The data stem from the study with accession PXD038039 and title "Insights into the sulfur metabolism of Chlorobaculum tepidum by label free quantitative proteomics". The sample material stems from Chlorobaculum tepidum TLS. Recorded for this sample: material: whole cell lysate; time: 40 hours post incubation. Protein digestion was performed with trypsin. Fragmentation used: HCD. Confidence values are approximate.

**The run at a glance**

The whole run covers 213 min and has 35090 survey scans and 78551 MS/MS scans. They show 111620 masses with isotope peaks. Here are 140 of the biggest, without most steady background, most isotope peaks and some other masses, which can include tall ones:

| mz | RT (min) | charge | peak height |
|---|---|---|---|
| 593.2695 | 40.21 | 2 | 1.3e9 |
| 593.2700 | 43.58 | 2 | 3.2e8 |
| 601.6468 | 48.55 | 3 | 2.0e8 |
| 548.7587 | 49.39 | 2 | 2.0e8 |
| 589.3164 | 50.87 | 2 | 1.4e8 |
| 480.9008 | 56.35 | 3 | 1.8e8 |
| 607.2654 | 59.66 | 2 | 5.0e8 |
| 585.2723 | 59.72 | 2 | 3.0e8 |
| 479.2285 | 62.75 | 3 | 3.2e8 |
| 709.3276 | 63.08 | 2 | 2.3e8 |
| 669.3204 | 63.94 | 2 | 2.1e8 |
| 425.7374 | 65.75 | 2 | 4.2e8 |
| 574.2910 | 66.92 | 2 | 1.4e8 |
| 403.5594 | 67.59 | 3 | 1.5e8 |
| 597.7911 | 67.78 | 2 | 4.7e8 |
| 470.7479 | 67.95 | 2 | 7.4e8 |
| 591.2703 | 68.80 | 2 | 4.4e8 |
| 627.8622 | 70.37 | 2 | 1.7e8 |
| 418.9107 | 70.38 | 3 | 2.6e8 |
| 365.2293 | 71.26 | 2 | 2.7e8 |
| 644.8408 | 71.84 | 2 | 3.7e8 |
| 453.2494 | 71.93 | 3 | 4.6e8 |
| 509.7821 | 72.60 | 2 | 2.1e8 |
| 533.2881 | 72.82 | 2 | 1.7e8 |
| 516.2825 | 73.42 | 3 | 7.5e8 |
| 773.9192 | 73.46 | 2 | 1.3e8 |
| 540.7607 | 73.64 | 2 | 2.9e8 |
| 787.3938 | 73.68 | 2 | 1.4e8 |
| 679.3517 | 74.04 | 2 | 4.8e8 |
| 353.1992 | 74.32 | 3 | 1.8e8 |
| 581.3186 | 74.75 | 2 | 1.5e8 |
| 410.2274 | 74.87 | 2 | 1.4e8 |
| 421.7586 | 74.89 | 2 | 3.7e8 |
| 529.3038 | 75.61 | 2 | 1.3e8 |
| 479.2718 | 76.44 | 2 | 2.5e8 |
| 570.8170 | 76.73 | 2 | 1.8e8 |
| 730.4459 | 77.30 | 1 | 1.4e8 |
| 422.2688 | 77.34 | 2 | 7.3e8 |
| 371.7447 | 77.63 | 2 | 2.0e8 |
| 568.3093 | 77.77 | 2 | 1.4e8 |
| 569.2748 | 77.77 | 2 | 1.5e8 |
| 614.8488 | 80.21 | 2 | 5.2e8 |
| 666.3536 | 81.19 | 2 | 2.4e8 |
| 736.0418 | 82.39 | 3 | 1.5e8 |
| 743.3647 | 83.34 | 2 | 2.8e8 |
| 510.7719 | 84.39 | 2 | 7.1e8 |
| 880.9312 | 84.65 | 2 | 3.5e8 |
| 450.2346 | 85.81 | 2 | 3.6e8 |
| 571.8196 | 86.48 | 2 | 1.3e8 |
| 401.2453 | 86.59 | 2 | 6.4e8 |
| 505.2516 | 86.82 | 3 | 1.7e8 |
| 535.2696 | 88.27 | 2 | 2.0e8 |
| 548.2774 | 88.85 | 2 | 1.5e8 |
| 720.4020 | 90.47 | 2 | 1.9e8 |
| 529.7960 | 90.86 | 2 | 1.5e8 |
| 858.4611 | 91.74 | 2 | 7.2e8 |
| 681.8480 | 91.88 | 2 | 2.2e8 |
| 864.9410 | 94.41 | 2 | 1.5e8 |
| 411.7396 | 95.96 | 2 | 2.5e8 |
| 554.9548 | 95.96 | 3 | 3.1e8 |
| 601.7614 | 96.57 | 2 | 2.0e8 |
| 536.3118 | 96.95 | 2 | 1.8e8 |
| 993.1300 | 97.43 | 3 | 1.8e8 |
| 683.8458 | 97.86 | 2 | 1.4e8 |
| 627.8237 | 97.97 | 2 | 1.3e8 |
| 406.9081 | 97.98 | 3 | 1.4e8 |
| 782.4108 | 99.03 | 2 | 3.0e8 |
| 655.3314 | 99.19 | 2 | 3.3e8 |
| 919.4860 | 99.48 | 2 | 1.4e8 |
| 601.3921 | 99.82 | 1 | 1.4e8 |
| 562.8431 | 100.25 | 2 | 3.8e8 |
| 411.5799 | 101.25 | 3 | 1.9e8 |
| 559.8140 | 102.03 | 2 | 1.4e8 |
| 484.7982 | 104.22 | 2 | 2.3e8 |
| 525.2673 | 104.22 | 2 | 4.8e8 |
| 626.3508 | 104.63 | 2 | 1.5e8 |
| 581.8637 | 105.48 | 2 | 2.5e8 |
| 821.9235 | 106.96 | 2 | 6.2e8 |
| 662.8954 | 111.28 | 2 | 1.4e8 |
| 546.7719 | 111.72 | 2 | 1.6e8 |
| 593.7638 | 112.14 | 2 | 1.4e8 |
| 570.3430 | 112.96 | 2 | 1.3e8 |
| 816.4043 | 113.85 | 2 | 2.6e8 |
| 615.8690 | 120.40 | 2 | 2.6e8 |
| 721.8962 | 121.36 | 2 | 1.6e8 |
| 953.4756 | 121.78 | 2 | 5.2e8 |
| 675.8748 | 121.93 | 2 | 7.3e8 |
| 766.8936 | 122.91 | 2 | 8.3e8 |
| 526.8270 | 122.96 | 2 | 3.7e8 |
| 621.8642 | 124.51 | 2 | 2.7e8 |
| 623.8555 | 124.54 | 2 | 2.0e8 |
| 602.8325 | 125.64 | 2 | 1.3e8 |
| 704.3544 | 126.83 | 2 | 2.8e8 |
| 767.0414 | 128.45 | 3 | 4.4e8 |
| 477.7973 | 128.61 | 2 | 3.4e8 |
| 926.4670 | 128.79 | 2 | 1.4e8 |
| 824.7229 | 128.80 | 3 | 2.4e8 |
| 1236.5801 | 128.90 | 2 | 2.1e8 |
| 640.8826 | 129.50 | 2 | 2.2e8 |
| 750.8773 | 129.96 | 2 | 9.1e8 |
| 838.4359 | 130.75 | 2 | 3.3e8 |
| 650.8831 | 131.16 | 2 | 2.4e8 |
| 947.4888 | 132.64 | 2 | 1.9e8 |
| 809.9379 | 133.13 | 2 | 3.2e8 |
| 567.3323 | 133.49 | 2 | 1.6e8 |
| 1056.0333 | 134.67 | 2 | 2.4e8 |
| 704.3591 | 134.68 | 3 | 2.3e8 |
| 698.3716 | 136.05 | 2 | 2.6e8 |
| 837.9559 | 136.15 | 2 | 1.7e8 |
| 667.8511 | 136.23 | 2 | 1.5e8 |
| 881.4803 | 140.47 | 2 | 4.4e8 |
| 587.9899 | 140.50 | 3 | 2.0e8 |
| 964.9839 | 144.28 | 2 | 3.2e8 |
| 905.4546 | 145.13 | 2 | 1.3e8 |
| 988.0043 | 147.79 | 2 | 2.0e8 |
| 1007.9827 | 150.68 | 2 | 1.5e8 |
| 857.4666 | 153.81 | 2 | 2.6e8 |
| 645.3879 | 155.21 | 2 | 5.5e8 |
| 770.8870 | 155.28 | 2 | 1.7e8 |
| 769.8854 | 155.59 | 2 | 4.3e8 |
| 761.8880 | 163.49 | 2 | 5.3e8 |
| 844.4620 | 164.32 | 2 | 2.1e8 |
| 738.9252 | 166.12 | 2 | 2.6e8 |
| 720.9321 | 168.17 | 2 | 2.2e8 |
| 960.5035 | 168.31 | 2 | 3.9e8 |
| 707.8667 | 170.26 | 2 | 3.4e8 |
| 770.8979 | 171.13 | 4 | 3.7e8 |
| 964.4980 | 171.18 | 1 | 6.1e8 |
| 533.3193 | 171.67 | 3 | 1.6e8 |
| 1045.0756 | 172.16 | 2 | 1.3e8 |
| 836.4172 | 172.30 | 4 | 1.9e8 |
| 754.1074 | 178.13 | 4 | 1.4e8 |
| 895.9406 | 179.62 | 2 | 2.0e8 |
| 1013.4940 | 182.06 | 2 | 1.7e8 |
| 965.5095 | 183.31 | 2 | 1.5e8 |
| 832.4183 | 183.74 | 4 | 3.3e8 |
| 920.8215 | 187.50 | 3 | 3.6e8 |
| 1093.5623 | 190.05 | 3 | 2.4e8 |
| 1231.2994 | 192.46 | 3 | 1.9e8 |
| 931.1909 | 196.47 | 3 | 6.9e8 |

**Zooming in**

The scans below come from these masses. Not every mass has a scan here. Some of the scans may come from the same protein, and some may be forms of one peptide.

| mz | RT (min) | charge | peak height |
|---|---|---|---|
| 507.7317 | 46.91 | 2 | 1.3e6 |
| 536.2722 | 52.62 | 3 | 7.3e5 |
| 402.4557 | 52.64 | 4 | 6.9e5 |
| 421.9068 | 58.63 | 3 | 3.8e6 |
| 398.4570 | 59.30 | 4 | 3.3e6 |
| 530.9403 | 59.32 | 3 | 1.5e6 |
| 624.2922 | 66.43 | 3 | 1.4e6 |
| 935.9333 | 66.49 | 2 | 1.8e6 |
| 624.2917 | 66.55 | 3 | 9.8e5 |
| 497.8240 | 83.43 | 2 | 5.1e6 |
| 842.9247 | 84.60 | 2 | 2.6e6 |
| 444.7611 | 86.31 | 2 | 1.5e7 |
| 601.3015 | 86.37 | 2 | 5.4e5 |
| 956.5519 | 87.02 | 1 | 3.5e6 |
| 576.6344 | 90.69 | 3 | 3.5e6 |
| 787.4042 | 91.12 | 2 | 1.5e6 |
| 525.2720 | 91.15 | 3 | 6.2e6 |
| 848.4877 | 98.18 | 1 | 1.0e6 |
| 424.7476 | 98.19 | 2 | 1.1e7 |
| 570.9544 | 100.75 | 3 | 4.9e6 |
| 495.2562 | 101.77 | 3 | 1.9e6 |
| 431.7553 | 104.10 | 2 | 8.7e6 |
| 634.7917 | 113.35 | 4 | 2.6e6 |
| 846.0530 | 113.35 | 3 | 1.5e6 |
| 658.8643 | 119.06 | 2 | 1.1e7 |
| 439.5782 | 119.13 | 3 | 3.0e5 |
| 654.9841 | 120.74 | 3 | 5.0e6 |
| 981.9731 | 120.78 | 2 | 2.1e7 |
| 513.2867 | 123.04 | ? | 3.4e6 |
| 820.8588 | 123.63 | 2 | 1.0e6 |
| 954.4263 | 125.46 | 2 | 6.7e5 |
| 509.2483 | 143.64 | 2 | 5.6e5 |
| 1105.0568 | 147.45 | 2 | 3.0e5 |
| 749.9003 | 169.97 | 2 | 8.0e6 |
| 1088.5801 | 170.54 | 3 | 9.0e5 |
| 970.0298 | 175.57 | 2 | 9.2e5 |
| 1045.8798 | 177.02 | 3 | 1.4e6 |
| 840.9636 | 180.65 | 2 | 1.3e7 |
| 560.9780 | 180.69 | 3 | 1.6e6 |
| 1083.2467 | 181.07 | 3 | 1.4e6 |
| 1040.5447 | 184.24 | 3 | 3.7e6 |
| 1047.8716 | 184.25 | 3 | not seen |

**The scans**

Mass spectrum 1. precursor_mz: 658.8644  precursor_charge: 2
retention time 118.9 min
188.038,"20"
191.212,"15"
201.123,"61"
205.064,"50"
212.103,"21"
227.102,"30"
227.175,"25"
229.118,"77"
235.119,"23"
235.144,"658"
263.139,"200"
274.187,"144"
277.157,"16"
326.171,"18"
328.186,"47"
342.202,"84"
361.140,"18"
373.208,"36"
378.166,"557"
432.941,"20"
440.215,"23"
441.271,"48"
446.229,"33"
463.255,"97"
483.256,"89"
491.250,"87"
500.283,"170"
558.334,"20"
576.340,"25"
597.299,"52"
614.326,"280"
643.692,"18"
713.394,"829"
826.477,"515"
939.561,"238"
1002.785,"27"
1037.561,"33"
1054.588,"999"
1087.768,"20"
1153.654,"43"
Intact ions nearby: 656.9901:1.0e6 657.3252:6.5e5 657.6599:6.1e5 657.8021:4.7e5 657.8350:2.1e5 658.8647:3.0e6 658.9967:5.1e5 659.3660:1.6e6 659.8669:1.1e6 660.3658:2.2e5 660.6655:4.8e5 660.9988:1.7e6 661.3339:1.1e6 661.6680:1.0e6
Labelled peaks:
274.187 → y2
500.283 → y4
614.326 → y5
713.394 → y6
826.477 → y7
939.561 → y8
1054.588 → y9
1153.654 → y10
263.139 → b2
378.166 → b3
491.250 → b4
483.256 → y4-NH3
597.299 → y5-NH3
1037.561 → y9-NH3
235.144 → a2
463.255 → a4
201.123 → int. DL-CO
212.103 → int. NP
227.102 → int. PE
227.175 → int. LI
229.118 → int. DL
326.171 → int. PEV
328.186 → int. VDL
342.202 → int. DLI
440.215 → int. VNPE
441.271 → int. VDLI
First choice: YVDLIVNPEVR, probability 99%

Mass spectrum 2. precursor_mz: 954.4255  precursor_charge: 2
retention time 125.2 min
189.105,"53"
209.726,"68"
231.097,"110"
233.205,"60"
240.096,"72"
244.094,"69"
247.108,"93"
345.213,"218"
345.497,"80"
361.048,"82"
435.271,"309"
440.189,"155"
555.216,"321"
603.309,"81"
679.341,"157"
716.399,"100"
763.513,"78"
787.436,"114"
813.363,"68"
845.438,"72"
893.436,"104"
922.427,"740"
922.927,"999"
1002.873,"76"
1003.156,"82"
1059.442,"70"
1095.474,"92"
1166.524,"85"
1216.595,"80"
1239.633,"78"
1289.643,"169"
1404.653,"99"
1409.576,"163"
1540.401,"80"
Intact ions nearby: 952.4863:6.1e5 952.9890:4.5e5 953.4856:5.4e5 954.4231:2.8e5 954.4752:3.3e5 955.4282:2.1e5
Labelled peaks:
435.271 → y3
679.341 → y5
893.436 → y7
440.189 → b4
555.216 → b5
1289.643 → y11-CH4SO
1409.576 → b13-CH4SO
922.427 → p-CH4SO++
922.927 → p-CH4SO++ isotope
First choice: [Gln->pyro-Glu]-QRGDDEAM[Oxidation]IVDEDFLR, probability 90%

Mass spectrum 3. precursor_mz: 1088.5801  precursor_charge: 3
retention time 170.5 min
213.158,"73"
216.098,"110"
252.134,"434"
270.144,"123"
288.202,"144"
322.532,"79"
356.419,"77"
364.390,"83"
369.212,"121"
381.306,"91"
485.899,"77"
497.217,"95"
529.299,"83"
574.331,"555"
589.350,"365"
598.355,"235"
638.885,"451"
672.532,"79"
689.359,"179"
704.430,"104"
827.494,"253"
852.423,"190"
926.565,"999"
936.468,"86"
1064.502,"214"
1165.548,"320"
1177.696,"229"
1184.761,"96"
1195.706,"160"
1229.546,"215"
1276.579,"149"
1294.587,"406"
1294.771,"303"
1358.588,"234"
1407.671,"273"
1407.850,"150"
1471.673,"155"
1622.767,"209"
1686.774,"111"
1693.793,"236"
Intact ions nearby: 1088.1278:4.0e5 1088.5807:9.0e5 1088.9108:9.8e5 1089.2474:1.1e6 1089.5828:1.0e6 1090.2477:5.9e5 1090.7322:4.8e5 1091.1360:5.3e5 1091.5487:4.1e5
Labelled peaks:
288.202 → y2
574.331 → y5
689.359 → y6
852.423 → y7
1229.546 → y10
1358.588 → y11
1471.673 → y12
1686.774 → y14
827.494 → b8
926.565 → b9
1195.706 → b12
598.355 → b12++
1294.771 → b13
1407.850 → b14
704.430 → b14++
1064.502 → y9-CH4SO
1165.548 → y10-CH4SO
1294.587 → y11-CH4SO
1407.671 → y12-CH4SO
1622.767 → y14-CH4SO
1693.793 → y15-CH4SO
1177.696 → b12-H2O
589.350 → b12-H2O++
638.885 → b13-H2O++
213.158 → int. IV
216.098 → int. TN
252.134 → int. PAT-H2O
270.144 → int. PAT
369.212 → int. VPAT
First choice: KVAVTTNIVPATVLVASQLETEM[Oxidation]YDGQTLR, probability 90%

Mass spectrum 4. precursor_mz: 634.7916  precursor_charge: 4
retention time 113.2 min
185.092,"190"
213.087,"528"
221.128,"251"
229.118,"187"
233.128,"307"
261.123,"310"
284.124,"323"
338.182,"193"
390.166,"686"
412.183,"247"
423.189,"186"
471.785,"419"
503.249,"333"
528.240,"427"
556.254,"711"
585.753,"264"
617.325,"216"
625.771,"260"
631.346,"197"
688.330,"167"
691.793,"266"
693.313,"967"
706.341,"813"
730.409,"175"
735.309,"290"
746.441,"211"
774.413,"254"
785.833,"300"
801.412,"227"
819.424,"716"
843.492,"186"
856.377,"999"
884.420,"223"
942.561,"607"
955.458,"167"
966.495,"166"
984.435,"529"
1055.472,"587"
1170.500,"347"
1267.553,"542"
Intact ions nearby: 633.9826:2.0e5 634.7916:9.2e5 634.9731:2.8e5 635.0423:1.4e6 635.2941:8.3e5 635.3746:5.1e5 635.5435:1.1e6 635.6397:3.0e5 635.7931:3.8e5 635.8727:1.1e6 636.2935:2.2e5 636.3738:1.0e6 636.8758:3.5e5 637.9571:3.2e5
Labelled peaks:
338.182 → y2
556.254 → y4
693.313 → y5
856.377 → y6
984.435 → y7
1055.472 → y8
528.240 → y8++
1170.500 → y9
585.753 → y9++
1267.553 → y10
423.189 → y10+++
691.793 → y11++
735.309 → y12++
785.833 → y13++
706.341 → b6
819.424 → b7
966.495 → b8
625.771 → y10-NH3++
688.330 → b6-H2O
801.412 → b7-H2O
185.092 → int. DP-CO
213.087 → int. DP
233.128 → int. PY-CO
261.123 → int. PY
284.124 → int. PDA
390.166 → int. PYE
412.183 → int. PDAQ
503.249 → int. PYEI
First choice: TSKPYEIFTSDPDAQYHSMYR, probability 99%

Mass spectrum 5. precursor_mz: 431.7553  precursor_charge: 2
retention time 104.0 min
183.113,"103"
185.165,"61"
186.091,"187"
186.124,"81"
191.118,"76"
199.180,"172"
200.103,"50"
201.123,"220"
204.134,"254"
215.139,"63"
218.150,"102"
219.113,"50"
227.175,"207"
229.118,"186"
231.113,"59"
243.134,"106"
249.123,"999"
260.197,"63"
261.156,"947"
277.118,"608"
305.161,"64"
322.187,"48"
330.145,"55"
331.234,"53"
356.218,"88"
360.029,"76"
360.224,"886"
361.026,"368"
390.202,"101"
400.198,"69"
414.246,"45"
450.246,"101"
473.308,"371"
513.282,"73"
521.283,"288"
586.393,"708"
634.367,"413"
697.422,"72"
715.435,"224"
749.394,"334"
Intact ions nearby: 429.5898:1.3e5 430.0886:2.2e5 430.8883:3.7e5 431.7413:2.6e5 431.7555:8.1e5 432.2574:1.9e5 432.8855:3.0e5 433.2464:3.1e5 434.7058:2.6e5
Labelled peaks:
204.134 → y2
261.156 → y3
360.224 → y4
473.308 → y5
586.393 → y6
715.435 → y7
277.118 → b2
390.202 → b3
186.124 → y2-H2O
697.422 → y7-H2O
249.123 → a2
199.180 → int. LI-CO
215.139 → int. EL-CO
227.175 → int. LI
243.134 → int. EL
356.218 → int. ELI
First choice: FELIVGGK, probability 99%
Likely also present: LDLAQFR (2+, m/z 431.74): b2 229.118, y2 322.187, y3 450.246, y4 521.283, y5 634.367, y6 749.394

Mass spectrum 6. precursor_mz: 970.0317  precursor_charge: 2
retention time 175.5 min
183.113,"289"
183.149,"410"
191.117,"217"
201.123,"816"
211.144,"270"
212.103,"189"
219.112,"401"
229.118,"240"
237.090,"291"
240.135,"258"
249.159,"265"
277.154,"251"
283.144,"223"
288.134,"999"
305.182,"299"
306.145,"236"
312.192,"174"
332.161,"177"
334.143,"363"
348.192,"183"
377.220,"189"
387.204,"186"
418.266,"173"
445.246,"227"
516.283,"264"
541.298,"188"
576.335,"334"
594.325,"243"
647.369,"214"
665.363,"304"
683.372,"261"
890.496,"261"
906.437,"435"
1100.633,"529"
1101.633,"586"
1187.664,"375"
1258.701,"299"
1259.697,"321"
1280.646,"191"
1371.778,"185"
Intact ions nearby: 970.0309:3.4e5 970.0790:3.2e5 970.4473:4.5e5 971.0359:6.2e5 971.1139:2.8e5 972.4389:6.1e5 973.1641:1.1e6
Labelled peaks:
305.182 → y3
418.266 → y4
576.335 → y6
647.369 → y7
890.496 → y10
1100.633 → y12
1187.664 → y13
1258.701 → y14
1371.778 → y15
219.112 → b2
306.145 → b3
288.134 → b3-H2O
387.204 → b4-H2O
191.117 → a2
183.149 → int. PL-CO
211.144 → int. PL
249.159 → int. YL-CO
277.154 → int. YL
312.192 → int. PLT
348.192 → int. YLA
1101.633 → y12 isotope
1259.697 → y14 isotope
First choice: FASVYLASPLTAAASAITGK, probability 99%

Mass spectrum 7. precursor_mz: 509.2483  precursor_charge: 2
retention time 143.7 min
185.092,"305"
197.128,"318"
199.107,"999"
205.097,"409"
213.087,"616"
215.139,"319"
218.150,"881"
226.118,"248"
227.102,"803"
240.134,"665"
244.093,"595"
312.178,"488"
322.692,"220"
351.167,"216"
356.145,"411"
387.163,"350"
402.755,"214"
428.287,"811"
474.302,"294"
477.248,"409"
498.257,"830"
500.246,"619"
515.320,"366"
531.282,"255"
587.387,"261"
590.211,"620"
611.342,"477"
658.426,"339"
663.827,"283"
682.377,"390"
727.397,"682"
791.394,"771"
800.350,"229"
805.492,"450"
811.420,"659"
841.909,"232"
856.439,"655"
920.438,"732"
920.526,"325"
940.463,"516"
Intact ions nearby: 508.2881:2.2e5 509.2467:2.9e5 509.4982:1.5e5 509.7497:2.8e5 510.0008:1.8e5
Labelled peaks:
218.150 → y2
428.287 → y4
515.320 → y5
791.394 → y7
920.438 → y8
227.102 → b2
356.145 → b3
590.211 → b5
800.350 → b7
727.397 → y7-CH4SO
856.439 → y8-CH4SO
199.107 → a2
477.248 → p-CH4SO++
500.246 → p-H2O++
First choice: PEEM[Oxidation]SPLAK, probability 99%

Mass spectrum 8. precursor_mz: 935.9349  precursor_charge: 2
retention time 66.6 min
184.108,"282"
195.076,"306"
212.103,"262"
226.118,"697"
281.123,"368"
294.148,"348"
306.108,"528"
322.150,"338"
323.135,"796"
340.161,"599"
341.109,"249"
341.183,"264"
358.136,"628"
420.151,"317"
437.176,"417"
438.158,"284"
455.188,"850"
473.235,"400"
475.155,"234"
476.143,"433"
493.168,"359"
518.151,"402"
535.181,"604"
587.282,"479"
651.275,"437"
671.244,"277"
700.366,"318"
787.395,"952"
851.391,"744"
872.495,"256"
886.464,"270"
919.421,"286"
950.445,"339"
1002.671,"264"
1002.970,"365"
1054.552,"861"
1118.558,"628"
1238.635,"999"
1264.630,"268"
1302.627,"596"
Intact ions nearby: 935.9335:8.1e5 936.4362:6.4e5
Labelled peaks:
294.148 → y2
651.275 → y5
851.391 → y7
1118.558 → y10
1302.627 → y12
212.103 → b2
340.161 → b3
473.235 → y4-CH4SO
700.366 → y6-CH4SO
787.395 → y7-CH4SO
886.464 → y8-CH4SO
1054.552 → y10-CH4SO
1238.635 → y12-CH4SO
195.076 → b2-NH3
322.150 → b3-H2O
323.135 → b3-NH3
437.176 → b4-NH3
184.108 → a2
358.136 → int. QND
455.188 → int. PQND
First choice: NPQNDPSPAVSLNDQM[Oxidation]K, probability 99%

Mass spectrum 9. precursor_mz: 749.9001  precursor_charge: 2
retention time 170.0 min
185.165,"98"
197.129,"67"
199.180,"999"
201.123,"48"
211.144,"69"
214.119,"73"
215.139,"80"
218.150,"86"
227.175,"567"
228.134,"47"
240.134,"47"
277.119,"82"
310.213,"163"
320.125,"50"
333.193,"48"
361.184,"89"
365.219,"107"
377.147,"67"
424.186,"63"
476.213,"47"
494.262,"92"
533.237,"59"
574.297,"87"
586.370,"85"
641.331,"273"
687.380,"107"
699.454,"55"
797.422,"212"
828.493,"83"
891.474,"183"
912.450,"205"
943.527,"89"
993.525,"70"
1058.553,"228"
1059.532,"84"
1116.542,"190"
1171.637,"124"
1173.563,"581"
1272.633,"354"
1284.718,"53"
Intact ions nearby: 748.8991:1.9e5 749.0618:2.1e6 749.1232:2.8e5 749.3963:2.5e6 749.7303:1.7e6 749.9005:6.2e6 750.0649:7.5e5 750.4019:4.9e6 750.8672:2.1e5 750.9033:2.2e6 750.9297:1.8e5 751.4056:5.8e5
Labelled peaks:
218.150 → y2
365.219 → y3
494.262 → y4
641.331 → y5
797.422 → y7
912.450 → y8
1116.542 → y10
1173.563 → y11
1272.633 → y12
227.175 → b2
201.123 → y2-NH3
199.180 → a2
214.119 → int. VGG
277.119 → int. FE
320.125 → int. GFD
377.147 → int. GGFD
424.186 → int. FEF
First choice: LIVGGFDGVFEFAK, probability 99%
Likely also present: LSGLEPLVVDETTGFINVGER (3+, m/z 749.06): y3 361.184, y5 574.297, y6 687.380, y8 891.474

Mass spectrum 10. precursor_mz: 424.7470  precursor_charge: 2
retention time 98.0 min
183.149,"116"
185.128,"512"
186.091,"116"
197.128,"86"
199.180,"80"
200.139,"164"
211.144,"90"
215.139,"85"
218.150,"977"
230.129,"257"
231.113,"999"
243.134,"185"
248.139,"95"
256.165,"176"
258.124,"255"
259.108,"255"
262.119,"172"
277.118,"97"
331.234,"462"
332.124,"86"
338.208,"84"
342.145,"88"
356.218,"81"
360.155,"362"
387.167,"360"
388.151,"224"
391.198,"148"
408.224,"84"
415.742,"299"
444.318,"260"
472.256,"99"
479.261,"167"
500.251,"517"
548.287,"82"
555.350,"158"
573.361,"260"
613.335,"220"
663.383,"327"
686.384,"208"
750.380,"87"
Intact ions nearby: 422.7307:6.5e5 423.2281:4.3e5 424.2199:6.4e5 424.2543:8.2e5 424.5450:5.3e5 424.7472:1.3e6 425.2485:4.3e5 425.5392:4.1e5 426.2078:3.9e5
Labelled peaks:
218.150 → y2
331.234 → y3
444.318 → y4
573.361 → y5
200.139 → y2-H2O
555.350 → y5-H2O
258.124 → b2-H2O
259.108 → b2-NH3
387.167 → b3-H2O
388.151 → b3-NH3
500.251 → b4-H2O
613.335 → b5-H2O
248.139 → a2
415.742 → p-H2O++
185.128 → int. LA
215.139 → int. EL-CO
243.134 → int. EL
277.118 → int. FE
338.208 → int. ELL-H2O
356.218 → int. ELL
First choice: QFELLAK, probability 99%

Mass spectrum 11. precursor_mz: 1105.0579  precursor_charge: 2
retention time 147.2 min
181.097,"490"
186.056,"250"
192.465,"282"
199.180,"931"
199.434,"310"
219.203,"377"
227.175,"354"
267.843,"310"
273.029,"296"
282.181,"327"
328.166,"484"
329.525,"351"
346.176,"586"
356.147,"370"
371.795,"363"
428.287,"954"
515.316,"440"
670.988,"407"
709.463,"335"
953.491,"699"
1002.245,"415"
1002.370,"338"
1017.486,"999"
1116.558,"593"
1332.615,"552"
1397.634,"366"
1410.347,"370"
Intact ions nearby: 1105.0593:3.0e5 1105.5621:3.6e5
Labelled peaks:
428.287 → y4
515.316 → y5
1017.486 → y9
227.175 → b2
953.491 → y9-CH4SO
1116.558 → y10-CH4SO
199.180 → a2
282.181 → int. PLA
328.166 → int. PTF-H2O
346.176 → int. PTF
356.147 → int. PEE
First choice: LIQPTFITDYPEEM[Oxidation]SPLAK, probability 60%

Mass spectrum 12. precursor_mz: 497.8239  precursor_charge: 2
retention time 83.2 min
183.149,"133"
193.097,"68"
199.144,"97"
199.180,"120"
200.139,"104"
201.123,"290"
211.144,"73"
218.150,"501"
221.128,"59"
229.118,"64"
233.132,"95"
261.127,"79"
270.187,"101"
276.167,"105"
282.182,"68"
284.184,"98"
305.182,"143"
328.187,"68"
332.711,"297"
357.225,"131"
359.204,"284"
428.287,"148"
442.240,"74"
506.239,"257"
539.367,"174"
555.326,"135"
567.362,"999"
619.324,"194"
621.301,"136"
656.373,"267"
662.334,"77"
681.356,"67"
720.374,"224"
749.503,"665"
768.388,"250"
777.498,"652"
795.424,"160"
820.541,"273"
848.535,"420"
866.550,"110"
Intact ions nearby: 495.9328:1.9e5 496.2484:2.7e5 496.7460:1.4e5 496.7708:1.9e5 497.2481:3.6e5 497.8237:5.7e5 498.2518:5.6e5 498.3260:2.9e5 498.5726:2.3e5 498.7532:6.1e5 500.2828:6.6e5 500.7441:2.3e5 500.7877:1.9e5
Labelled peaks:
218.150 → y2
428.287 → y4
201.123 → b2
357.225 → b3
567.362 → b5
284.184 → b5++
332.711 → b6++
777.498 → b7
848.535 → b8
200.139 → y2-H2O
539.367 → a5
749.503 → a7
820.541 → a8
183.149 → int. PI-CO
211.144 → int. PI
282.182 → int. PIA
First choice: SLRPIPIAK, probability 99%
Likely also present: AGFTLM[Oxidation]PSR (2+, m/z 498.25): y3 359.204, y4 506.239, y5 619.324, y6 720.374

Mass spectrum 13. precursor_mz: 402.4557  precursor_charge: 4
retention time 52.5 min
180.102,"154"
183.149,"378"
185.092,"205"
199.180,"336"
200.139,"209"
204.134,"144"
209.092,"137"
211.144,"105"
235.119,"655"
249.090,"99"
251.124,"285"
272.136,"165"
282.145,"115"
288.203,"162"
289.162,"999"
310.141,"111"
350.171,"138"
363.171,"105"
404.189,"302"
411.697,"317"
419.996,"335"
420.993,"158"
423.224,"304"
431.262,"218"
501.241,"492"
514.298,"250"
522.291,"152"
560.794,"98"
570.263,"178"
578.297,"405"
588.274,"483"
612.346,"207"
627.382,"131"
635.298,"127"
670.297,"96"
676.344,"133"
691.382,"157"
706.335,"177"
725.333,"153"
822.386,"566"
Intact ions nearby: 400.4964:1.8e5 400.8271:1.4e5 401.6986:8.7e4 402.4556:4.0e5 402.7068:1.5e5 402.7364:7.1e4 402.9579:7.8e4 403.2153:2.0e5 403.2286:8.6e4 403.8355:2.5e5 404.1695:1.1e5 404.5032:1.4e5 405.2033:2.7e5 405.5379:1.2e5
Labelled peaks:
289.162 → y2
404.189 → y3
501.241 → y4
251.124 → y4++
588.274 → y5
725.333 → y6
363.171 → y6++
822.386 → y7
411.697 → y7++
560.794 → y10++
272.136 → y2-NH3
570.263 → y5-H2O
310.141 → b3-CH4SO
423.224 → b4-CH4SO
522.291 → b5-CH4SO
249.090 → a2
183.149 → int. PI-CO
185.092 → int. SP
200.139 → int. AK
211.144 → int. PI
235.119 → int. PH
First choice: M[Oxidation]EPIVAKPHSPDNR, probability 99%

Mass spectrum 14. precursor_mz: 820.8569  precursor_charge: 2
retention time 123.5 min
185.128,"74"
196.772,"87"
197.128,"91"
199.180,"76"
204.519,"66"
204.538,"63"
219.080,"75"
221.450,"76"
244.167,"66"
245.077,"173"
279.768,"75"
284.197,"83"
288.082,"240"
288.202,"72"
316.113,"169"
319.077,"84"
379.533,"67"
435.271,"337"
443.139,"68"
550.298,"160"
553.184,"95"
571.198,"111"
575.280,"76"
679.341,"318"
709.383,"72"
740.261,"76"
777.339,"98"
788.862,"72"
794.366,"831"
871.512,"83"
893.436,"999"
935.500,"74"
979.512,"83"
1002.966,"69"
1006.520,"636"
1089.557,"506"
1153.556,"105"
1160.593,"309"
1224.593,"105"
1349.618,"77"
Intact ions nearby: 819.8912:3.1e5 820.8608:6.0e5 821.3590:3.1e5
Compared with scan 2, the neutral mass is about 267.14 Da lighter. Recurring here: scan 2's y3, y5 and y7. Moved by the same mass: scan 2's b5 to 288.082 (b3 here).
Labelled peaks:
288.202 → y2
435.271 → y3
550.298 → y4
679.341 → y5
794.366 → y6
893.436 → y7
1006.520 → y8
1153.556 → y9
1224.593 → y10
288.082 → b3
777.339 → y6-NH3
1089.557 → y9-CH4SO
1160.593 → y10-CH4SO
571.198 → b6-CH4SO
788.862 → p-CH4SO++
219.080 → int. AM[Oxidation]
245.077 → int. DE
316.113 → int. DEA
First choice: GDDEAM[Oxidation]IVDEDFLR, probability 99%

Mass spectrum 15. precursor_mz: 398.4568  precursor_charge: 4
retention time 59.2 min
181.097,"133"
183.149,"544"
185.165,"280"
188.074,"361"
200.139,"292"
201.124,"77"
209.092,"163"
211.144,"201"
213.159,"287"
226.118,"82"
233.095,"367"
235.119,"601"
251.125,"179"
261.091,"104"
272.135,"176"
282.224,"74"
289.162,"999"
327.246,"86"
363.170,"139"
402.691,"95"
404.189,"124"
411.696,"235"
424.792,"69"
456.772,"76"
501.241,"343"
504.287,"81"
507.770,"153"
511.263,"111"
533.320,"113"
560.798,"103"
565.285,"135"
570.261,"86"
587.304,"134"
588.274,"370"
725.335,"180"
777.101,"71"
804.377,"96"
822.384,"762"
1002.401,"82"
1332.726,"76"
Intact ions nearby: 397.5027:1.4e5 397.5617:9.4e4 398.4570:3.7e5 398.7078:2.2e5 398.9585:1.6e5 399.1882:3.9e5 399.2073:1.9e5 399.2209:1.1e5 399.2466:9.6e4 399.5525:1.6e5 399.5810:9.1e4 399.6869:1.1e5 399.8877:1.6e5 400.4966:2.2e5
Relative to scan 13, the neutral mass is about 16.00 Da lighter. Recurring here: that scan's y4, y4++, y5, y6, y6++, y7, y7++ and y10++.
Labelled peaks:
289.162 → y2
404.189 → y3
501.241 → y4
251.125 → y4++
588.274 → y5
725.335 → y6
363.170 → y6++
822.384 → y7
411.696 → y7++
511.263 → y9++
560.798 → y10++
261.091 → b2
272.135 → y2-NH3
570.261 → y5-H2O
804.377 → y7-H2O
402.691 → y7-H2O++
233.095 → a2
183.149 → int. PI-CO
185.165 → int. IV-CO
200.139 → int. AK
211.144 → int. PI
213.159 → int. IV
235.119 → int. PH
First choice: MEPIVAKPHSPDNR, probability 99%

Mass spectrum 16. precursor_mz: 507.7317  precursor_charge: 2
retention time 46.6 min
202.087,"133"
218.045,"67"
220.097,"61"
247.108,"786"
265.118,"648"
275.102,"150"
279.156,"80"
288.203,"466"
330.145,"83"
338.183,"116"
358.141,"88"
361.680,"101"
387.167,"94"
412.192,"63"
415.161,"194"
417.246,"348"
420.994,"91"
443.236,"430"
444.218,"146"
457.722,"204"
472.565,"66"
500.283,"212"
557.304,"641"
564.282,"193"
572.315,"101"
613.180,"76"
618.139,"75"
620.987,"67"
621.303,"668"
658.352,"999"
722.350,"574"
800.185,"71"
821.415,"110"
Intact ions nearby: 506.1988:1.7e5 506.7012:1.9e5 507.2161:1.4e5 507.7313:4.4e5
Labelled peaks:
288.203 → y2
417.246 → y3
564.282 → y4
621.303 → y5
722.350 → y6
361.680 → y6++
500.283 → y4-CH4SO
557.304 → y5-CH4SO
658.352 → y6-CH4SO
821.415 → y7-CH4SO
275.102 → b2-H2O
265.118 → a2
First choice: EYTGM[Oxidation]EIR, probability 99%

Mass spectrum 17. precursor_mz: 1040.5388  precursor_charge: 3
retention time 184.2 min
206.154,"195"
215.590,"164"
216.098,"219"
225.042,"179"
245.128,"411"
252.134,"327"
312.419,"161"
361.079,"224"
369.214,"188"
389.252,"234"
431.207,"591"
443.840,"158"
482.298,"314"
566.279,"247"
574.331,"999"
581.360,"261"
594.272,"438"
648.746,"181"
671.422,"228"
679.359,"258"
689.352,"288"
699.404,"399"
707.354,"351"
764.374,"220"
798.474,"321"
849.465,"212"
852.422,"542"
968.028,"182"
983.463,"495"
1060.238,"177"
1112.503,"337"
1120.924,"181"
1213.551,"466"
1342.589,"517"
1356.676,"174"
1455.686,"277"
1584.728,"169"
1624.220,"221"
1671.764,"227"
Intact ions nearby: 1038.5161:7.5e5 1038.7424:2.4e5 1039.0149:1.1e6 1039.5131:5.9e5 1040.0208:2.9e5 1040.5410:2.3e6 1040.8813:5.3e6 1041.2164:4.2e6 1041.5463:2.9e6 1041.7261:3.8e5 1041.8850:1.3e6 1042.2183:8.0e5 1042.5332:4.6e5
Against scan 3, this peptide measures about 144.12 Da lighter. The peaks in common include scan 3's y5, y6 and y7.
Labelled peaks:
389.252 → y3
574.331 → y5
689.352 → y6
852.422 → y7
983.463 → y8
1112.503 → y9
1213.551 → y10
1342.589 → y11
1455.686 → y12
699.404 → b7
798.474 → b8
216.098 → int. TN
369.214 → int. VPAT
482.298 → int. PATVL
First choice: VAVTTNIVPATVLVASQLETEMYDGQTLR, probability 90%

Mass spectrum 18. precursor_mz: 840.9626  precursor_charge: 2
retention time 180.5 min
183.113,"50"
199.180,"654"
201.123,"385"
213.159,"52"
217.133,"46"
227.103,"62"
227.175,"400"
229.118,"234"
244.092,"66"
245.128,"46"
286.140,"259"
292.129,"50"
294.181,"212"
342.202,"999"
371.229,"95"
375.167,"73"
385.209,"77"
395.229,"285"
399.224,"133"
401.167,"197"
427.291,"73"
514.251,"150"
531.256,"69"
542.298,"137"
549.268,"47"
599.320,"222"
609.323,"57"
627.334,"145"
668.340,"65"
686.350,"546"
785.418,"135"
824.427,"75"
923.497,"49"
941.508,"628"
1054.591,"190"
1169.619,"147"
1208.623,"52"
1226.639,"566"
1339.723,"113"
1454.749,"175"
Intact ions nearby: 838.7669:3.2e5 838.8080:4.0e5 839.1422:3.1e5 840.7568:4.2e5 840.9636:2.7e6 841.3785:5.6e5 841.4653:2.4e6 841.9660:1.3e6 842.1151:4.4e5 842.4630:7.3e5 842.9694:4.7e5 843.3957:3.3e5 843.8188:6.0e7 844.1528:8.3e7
Labelled peaks:
294.181 → y2
395.229 → y3
542.298 → y4
599.320 → y5
686.350 → y6
785.418 → y7
941.508 → y9
1054.591 → y10
1169.619 → y11
1226.639 → y12
1339.723 → y13
1454.749 → y14
227.175 → b2
342.202 → b3
627.334 → b6
668.340 → y6-H2O
824.427 → y8-H2O
923.497 → y9-H2O
1208.623 → y12-H2O
609.323 → b6-H2O
199.180 → a2
201.123 → int. LD-CO
213.159 → int. IV
229.118 → int. LD
286.140 → int. DIG
292.129 → int. SGF
385.209 → int. GDIV
399.224 → int. LDIG
401.167 → int. DIGD
First choice: LLDIGDIVGVSGFTFK, probability 99%

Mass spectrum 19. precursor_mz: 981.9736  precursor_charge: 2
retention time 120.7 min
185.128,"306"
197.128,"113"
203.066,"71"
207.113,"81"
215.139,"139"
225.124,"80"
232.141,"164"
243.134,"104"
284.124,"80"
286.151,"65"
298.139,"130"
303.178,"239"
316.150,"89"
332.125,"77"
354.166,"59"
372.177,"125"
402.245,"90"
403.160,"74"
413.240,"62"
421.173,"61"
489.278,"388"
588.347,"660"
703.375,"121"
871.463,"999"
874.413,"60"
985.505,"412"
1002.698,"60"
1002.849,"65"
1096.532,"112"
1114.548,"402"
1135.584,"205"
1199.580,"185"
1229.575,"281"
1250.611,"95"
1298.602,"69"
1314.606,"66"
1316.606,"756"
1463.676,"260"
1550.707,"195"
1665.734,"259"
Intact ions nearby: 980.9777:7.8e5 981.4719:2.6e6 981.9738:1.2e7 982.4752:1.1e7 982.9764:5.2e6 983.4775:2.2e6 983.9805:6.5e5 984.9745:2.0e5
Labelled peaks:
232.141 → y2
303.178 → y3
402.245 → y4
489.278 → y5
588.347 → y6
703.375 → y7
871.463 → y9
985.505 → y10
1114.548 → y11
1229.575 → y12
1316.606 → y13
1463.676 → y14
1550.707 → y15
1665.734 → y16
185.128 → b2
413.240 → b4
286.151 → y3-NH3
1096.532 → y11-H2O
1298.602 → y13-H2O
203.066 → int. DS
284.124 → int. PAD
298.139 → int. IDS-H2O
316.150 → int. IDS
First choice: AIIDSFSDENPADVSVAGR, probability 99%

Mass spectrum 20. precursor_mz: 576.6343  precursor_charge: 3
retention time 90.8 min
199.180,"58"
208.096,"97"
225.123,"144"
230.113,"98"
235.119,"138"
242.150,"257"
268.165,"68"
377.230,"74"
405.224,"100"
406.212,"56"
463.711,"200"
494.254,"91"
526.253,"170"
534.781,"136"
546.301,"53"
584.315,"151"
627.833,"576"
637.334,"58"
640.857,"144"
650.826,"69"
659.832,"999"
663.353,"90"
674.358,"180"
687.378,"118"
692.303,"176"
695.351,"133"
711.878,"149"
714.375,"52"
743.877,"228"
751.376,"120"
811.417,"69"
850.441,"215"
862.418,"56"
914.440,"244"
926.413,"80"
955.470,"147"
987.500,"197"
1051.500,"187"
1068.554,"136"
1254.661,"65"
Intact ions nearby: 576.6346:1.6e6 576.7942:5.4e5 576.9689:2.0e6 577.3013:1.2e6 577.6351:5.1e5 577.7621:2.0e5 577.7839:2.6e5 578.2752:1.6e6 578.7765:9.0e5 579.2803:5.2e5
Labelled peaks:
546.301 → y5
674.358 → y7
811.417 → y8
406.212 → y8++
955.470 → y10
1068.554 → y11
534.781 → y11++
584.315 → y12++
640.857 → y13++
714.375 → y14++
230.113 → b3
First choice: TGAAM[Oxidation]IVLGSHGASNLGR, probability 99%
Likely also present: IQPAPGLHYNTTM[Oxidation]LR (3+, m/z 576.63): b2 242.150, y5 637.334, y6 751.376, y7 914.440, y8 1051.500

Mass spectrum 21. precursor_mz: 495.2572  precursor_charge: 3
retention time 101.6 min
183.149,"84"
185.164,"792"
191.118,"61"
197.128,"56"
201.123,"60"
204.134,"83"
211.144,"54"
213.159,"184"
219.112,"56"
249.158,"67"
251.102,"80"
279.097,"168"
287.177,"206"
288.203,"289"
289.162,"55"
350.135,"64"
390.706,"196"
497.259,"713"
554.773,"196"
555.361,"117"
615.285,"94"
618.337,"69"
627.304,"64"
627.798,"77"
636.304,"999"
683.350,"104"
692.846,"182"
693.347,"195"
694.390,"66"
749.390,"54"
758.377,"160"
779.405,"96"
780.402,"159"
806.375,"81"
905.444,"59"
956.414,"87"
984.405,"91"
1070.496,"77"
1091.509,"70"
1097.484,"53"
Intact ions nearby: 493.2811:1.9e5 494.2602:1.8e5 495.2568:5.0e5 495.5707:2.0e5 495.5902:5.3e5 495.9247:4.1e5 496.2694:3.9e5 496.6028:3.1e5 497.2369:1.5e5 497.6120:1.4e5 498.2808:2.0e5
Labelled peaks:
288.203 → y2
287.177 → y4++
497.259 → y8++
554.773 → y9++
636.304 → y10++
692.846 → y11++
213.159 → b2
758.377 → y6-NH3
905.444 → y7-NH3
1091.509 → y9-NH3
627.304 → y10-H2O++
185.164 → a2
191.118 → int. AF-CO
219.112 → int. AF
251.102 → int. YD-CO
279.097 → int. YD
350.135 → int. YDA
693.347 → y11++ isotope
First choice: VIYDAFSDRELR, probability 99%

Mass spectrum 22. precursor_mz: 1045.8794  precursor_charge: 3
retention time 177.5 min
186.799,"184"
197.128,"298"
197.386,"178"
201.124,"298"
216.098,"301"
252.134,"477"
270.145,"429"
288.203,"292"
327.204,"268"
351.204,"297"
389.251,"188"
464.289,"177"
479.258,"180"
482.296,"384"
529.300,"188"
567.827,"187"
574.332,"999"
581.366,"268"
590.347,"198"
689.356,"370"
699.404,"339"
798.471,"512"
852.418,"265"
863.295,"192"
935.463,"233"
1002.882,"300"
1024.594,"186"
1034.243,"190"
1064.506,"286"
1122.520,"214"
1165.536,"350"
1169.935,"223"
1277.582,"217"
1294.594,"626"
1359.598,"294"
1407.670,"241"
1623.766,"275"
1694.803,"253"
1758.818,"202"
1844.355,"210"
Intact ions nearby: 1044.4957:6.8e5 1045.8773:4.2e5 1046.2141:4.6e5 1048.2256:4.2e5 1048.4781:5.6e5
Relative to scan 17, the neutral mass is about 16.02 Da heavier. Shared peaks include that scan's b7, b8, y3, y5, y6 and y7.
Labelled peaks:
288.203 → y2
389.251 → y3
574.332 → y5
689.356 → y6
852.418 → y7
699.404 → b7
798.471 → b8
935.463 → y8-CH4SO
1064.506 → y9-CH4SO
1294.594 → y11-CH4SO
1407.670 → y12-CH4SO
252.134 → int. PAT-H2O
270.145 → int. PAT
327.204 → int. NIV
482.296 → int. PATVL
581.366 → int. PATVLV
First choice: VAVTTNIVPATVLVASQLETEM[Oxidation]YDGQTLR, probability 90%

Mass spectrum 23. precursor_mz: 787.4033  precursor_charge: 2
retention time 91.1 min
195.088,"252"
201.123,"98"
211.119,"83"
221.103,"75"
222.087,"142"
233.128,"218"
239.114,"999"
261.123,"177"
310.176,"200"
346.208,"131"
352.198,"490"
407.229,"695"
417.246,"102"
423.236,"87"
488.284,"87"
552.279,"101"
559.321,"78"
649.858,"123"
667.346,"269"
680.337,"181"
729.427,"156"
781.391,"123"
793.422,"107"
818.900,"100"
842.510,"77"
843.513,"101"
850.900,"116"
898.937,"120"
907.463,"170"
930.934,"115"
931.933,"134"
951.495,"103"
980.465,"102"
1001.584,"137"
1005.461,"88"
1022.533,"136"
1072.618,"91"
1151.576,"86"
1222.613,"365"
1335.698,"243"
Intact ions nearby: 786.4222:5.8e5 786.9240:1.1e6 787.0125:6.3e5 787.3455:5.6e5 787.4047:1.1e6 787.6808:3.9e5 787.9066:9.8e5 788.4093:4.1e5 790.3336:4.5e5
Labelled peaks:
310.176 → y2
407.229 → y3
667.346 → y5
781.391 → y6
951.495 → y8
1022.533 → y9
1151.576 → y10
1222.613 → y11
1335.698 → y12
239.114 → b2
352.198 → b3
423.236 → b4
552.279 → b5
680.337 → b7
793.422 → b8
907.463 → b9
221.103 → b2-H2O
211.119 → a2
233.128 → int. PY-CO
261.123 → int. PY
First choice: THLAEAGINPYPYK, probability 99%
Likely also present: VTGNEASAIGLAAAAQK (2+, m/z 786.42): b2 201.123, y3 346.208, y4 417.246, y5 488.284, y6 559.321, y8 729.427, y9 842.510

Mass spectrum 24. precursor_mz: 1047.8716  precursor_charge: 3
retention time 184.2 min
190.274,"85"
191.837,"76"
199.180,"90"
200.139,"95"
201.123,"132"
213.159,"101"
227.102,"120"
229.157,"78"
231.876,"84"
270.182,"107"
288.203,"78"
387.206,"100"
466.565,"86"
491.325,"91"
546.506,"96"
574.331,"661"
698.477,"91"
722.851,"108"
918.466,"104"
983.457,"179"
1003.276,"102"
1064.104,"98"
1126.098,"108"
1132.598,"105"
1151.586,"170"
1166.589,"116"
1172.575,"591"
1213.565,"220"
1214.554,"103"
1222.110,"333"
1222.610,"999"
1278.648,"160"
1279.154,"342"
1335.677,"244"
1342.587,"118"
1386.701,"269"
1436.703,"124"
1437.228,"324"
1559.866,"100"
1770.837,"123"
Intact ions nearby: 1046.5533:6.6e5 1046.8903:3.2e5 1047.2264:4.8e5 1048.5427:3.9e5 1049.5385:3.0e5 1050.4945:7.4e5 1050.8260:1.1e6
Labelled peaks:
288.203 → y2
574.331 → y5
983.457 → y8
1213.565 → y10
1172.575 → y21++
1222.110 → y22++
1278.648 → y23++
1335.677 → y24++
1436.703 → y26++
270.182 → b3
1279.154 → y23++ isotope
First choice: VAVTTNIVPATVLVASQLETEMYDGQTLR + a sodium ion in place of a proton (+21.982 Da) (site open), probability 40%

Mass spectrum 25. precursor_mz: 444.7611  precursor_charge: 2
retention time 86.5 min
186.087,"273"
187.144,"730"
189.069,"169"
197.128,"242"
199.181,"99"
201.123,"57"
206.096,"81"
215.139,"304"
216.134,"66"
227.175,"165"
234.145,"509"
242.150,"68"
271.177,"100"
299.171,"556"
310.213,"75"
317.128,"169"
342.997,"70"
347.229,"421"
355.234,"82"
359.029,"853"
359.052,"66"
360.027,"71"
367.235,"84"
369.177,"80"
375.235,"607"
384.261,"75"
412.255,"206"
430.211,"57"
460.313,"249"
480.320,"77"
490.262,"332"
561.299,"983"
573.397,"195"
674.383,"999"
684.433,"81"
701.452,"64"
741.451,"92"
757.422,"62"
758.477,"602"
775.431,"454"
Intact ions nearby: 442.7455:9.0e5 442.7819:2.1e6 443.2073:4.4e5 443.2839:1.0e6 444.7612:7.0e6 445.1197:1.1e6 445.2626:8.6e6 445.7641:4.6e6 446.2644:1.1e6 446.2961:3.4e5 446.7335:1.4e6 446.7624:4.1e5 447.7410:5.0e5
Labelled peaks:
375.235 → y3
490.262 → y4
561.299 → y5
674.383 → y6
775.431 → y7
215.139 → b2
271.177 → y2-NH3
757.422 → y7-H2O
197.128 → b2-H2O
310.213 → b3-H2O
187.144 → a2
201.123 → int. SI
First choice: LTIADSIR, probability 99%
Likely also present: MGQLILSK (2+, m/z 445.26): b2 189.069, y2 234.145, b3 317.128, y3 347.229, b4 430.211, y4 460.313, y5 573.397, y6 701.452, y7 758.477

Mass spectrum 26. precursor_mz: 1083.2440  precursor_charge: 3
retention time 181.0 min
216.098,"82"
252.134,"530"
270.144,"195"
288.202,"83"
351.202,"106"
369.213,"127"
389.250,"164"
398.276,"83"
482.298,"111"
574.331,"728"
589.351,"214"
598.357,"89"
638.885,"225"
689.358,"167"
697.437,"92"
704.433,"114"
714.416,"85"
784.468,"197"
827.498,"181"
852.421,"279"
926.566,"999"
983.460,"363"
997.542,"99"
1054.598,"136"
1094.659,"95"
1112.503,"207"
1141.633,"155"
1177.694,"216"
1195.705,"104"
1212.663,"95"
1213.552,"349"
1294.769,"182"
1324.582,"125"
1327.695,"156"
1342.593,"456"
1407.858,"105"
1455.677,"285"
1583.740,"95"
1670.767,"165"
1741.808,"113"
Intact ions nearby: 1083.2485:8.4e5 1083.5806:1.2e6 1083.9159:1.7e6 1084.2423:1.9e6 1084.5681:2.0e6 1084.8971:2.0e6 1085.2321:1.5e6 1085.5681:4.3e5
Relative to scan 3, the neutral mass is about 16.01 Da lighter. Recurring here: that scan's b12++, b13, b14, b14++, y2, y5, y6 and y7. Moved by the same mass: scan 3's y10 to 1213.552, y11 to 1342.593, y12 to 1455.677, y14 to 1670.767.
Labelled peaks:
288.202 → y2
389.250 → y3
574.331 → y5
689.358 → y6
852.421 → y7
983.460 → y8
1112.503 → y9
1213.552 → y10
1342.593 → y11
1455.677 → y12
1583.740 → y13
1670.767 → y14
1741.808 → y15
398.276 → b4
714.416 → b7
827.498 → b8
926.566 → b9
1094.659 → b11
1195.705 → b12
598.357 → b12++
1294.769 → b13
1407.858 → b14
704.433 → b14++
1324.582 → y11-H2O
482.298 → b5-NH3
1177.694 → b12-H2O
589.351 → b12-H2O++
638.885 → b13-H2O++
216.098 → int. TN
252.134 → int. PAT-H2O
270.144 → int. PAT
369.213 → int. VPAT
First choice: KVAVTTNIVPATVLVASQLETEMYDGQTLR, probability 99%
Likely also present: AFNGYIDGGITGIPTSFVIDASGNVSGVIVGPR (3+, m/z 1084.23): y7 697.437, y8 784.468, y11 1054.598, y12 1141.633, y13 1212.663, y14 1327.695

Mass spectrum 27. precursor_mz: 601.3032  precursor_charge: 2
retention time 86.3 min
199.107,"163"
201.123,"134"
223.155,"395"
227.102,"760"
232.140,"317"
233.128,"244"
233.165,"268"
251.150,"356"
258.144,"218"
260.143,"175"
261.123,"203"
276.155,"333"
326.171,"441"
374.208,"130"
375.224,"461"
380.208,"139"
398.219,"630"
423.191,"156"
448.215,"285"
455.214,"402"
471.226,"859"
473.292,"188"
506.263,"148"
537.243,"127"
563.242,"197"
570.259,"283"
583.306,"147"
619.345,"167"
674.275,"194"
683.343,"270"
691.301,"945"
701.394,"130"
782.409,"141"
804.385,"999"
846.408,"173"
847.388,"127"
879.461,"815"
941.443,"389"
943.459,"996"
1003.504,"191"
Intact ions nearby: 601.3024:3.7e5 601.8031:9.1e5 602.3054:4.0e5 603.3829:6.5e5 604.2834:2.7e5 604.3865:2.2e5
Labelled peaks:
232.140 → y2
448.215 → y4
563.242 → y5
691.301 → y6
804.385 → y7
941.443 → y8
471.226 → y8++
398.219 → b3
674.275 → y6-NH3
380.208 → b3-H2O
233.165 → a2
First choice: FLHIQDSEGR, probability 99%

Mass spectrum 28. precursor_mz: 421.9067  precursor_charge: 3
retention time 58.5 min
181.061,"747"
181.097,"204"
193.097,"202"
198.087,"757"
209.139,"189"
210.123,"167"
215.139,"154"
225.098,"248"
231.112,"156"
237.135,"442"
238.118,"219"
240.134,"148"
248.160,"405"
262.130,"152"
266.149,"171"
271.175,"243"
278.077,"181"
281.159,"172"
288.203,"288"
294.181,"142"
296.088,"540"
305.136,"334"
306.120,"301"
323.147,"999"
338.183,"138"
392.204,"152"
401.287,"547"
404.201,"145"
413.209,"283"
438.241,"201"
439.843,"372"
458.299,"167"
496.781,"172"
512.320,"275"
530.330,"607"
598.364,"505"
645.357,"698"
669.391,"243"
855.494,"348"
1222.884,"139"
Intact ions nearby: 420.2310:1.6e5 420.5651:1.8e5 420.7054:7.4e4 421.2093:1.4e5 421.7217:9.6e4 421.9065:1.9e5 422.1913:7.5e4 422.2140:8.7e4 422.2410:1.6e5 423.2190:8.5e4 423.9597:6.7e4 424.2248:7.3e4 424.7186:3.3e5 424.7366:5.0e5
Labelled peaks:
248.160 → y2
458.299 → y4
271.175 → y5++
598.364 → y6
669.391 → y7
855.494 → y9
496.781 → y10++
First choice: ATVHSVAGT[Dehydrated]PITK, probability 85%

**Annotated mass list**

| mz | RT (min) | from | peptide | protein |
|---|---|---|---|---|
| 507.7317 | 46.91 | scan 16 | EYTGM[Oxidation]EIR | lysS |
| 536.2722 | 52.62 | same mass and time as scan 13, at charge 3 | M[Oxidation]EPIVAKPHSPDNR | 3-isopropylmalate dehydratase, large subunit, putative (Q8KER8) |
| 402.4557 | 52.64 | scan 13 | M[Oxidation]EPIVAKPHSPDNR | 3-isopropylmalate dehydratase, large subunit, putative (Q8KER8) |
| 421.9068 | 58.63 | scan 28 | ATVHSVAGT[Dehydrated]PITK | 3-isopropylmalate dehydratase, large subunit, putative (Q8KER8) |
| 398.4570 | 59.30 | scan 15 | MEPIVAKPHSPDNR | 3-isopropylmalate dehydratase, large subunit, putative (Q8KER8) |
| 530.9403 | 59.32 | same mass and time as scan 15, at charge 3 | MEPIVAKPHSPDNR | 3-isopropylmalate dehydratase, large subunit, putative (Q8KER8) |
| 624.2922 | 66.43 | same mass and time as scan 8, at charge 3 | NPQNDPSPAVSLNDQM[Oxidation]K | lysS |
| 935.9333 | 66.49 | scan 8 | NPQNDPSPAVSLNDQM[Oxidation]K | lysS |
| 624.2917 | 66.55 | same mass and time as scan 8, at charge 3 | NPQNDPSPAVSLNDQM[Oxidation]K | lysS |
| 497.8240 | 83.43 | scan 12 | SLRPIPIAK | lysS |
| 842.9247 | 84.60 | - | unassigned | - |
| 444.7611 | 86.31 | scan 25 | LTIADSIR | lysS |
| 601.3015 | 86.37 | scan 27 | FLHIQDSEGR | lysS |
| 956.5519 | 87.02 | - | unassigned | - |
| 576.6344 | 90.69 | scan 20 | TGAAM[Oxidation]IVLGSHGASNLGR | Universal stress protein family (Q8KG62) |
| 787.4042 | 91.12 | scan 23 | THLAEAGINPYPYK | lysS |
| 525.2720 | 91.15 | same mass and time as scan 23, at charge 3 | THLAEAGINPYPYK | lysS |
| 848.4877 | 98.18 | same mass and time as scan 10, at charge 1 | QFELLAK | lysS |
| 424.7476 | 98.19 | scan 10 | QFELLAK | lysS |
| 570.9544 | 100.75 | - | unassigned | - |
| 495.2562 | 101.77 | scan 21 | VIYDAFSDRELR | lysS |
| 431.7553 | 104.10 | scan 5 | FELIVGGK | lysS |
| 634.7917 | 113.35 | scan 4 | TSKPYEIFTSDPDAQYHSMYR | 3-isopropylmalate dehydratase, large subunit, putative (Q8KER8) |
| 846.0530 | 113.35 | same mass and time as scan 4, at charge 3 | TSKPYEIFTSDPDAQYHSMYR | 3-isopropylmalate dehydratase, large subunit, putative (Q8KER8) |
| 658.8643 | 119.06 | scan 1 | YVDLIVNPEVR | lysS |
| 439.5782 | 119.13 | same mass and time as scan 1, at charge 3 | YVDLIVNPEVR | lysS |
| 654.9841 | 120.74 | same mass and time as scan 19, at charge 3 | AIIDSFSDENPADVSVAGR | lysS |
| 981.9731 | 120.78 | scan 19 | AIIDSFSDENPADVSVAGR | lysS |
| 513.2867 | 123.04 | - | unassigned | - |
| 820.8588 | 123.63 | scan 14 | GDDEAM[Oxidation]IVDEDFLR | lysS |
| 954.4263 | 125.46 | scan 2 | [Gln->pyro-Glu]-QRGDDEAM[Oxidation]IVDEDFLR | lysS |
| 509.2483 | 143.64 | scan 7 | PEEM[Oxidation]SPLAK | lysS |
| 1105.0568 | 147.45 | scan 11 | LIQPTFITDYPEEM[Oxidation]SPLAK (uncertain) | lysS, if the peptide is right |
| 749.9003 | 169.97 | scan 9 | LIVGGFDGVFEFAK | lysS |
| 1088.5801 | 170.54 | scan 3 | KVAVTTNIVPATVLVASQLETEM[Oxidation]YDGQTLR | 3-isopropylmalate dehydratase, large subunit, putative (Q8KER8) |
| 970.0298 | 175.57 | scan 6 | FASVYLASPLTAAASAITGK | 3-isopropylmalate dehydratase, large subunit, putative (Q8KER8) |
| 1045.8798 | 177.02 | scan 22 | VAVTTNIVPATVLVASQLETEM[Oxidation]YDGQTLR | 3-isopropylmalate dehydratase, large subunit, putative (Q8KER8) |
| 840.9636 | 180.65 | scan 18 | LLDIGDIVGVSGFTFK | lysS |
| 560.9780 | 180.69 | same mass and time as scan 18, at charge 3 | LLDIGDIVGVSGFTFK | lysS |
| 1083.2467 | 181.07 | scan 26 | KVAVTTNIVPATVLVASQLETEMYDGQTLR | 3-isopropylmalate dehydratase, large subunit, putative (Q8KER8) |
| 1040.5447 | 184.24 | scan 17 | VAVTTNIVPATVLVASQLETEMYDGQTLR | 3-isopropylmalate dehydratase, large subunit, putative (Q8KER8) |
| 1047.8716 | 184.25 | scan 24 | VAVTTNIVPATVLVASQLETEMYDGQTLR with a sodium ion in place of a proton (+21.982 Da) (unlocalised) (only a guess) | 3-isopropylmalate dehydratase, large subunit, putative (Q8KER8), if the peptide is right |

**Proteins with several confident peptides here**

- Scans 1, 2, 5, 7, 8, 9, 10, 12, 14, 16, 18, 19, 21, 23, 25 and 27: 16 peptides of Lysine--tRNA ligase (lysS, Q8KCM7). These scans cover residues 9-25, 32-45, 54-72, 84-93, 113-128, 140-155, 164-175, 180-190, 256-269, 336-351, 401-409, 421-428 and 455-470 of its 511 residues. Scan 11 may belong here too.
- Scans 3, 4, 6, 13, 15, 17, 22, 26 and 28: 6 peptides of 3-isopropylmalate dehydratase, large subunit, putative (CT0614, Q8KER8). These scans cover residues 247-267, 273-299, 324-353 and 404-423 of its 431 residues. Scan 24 may belong here too.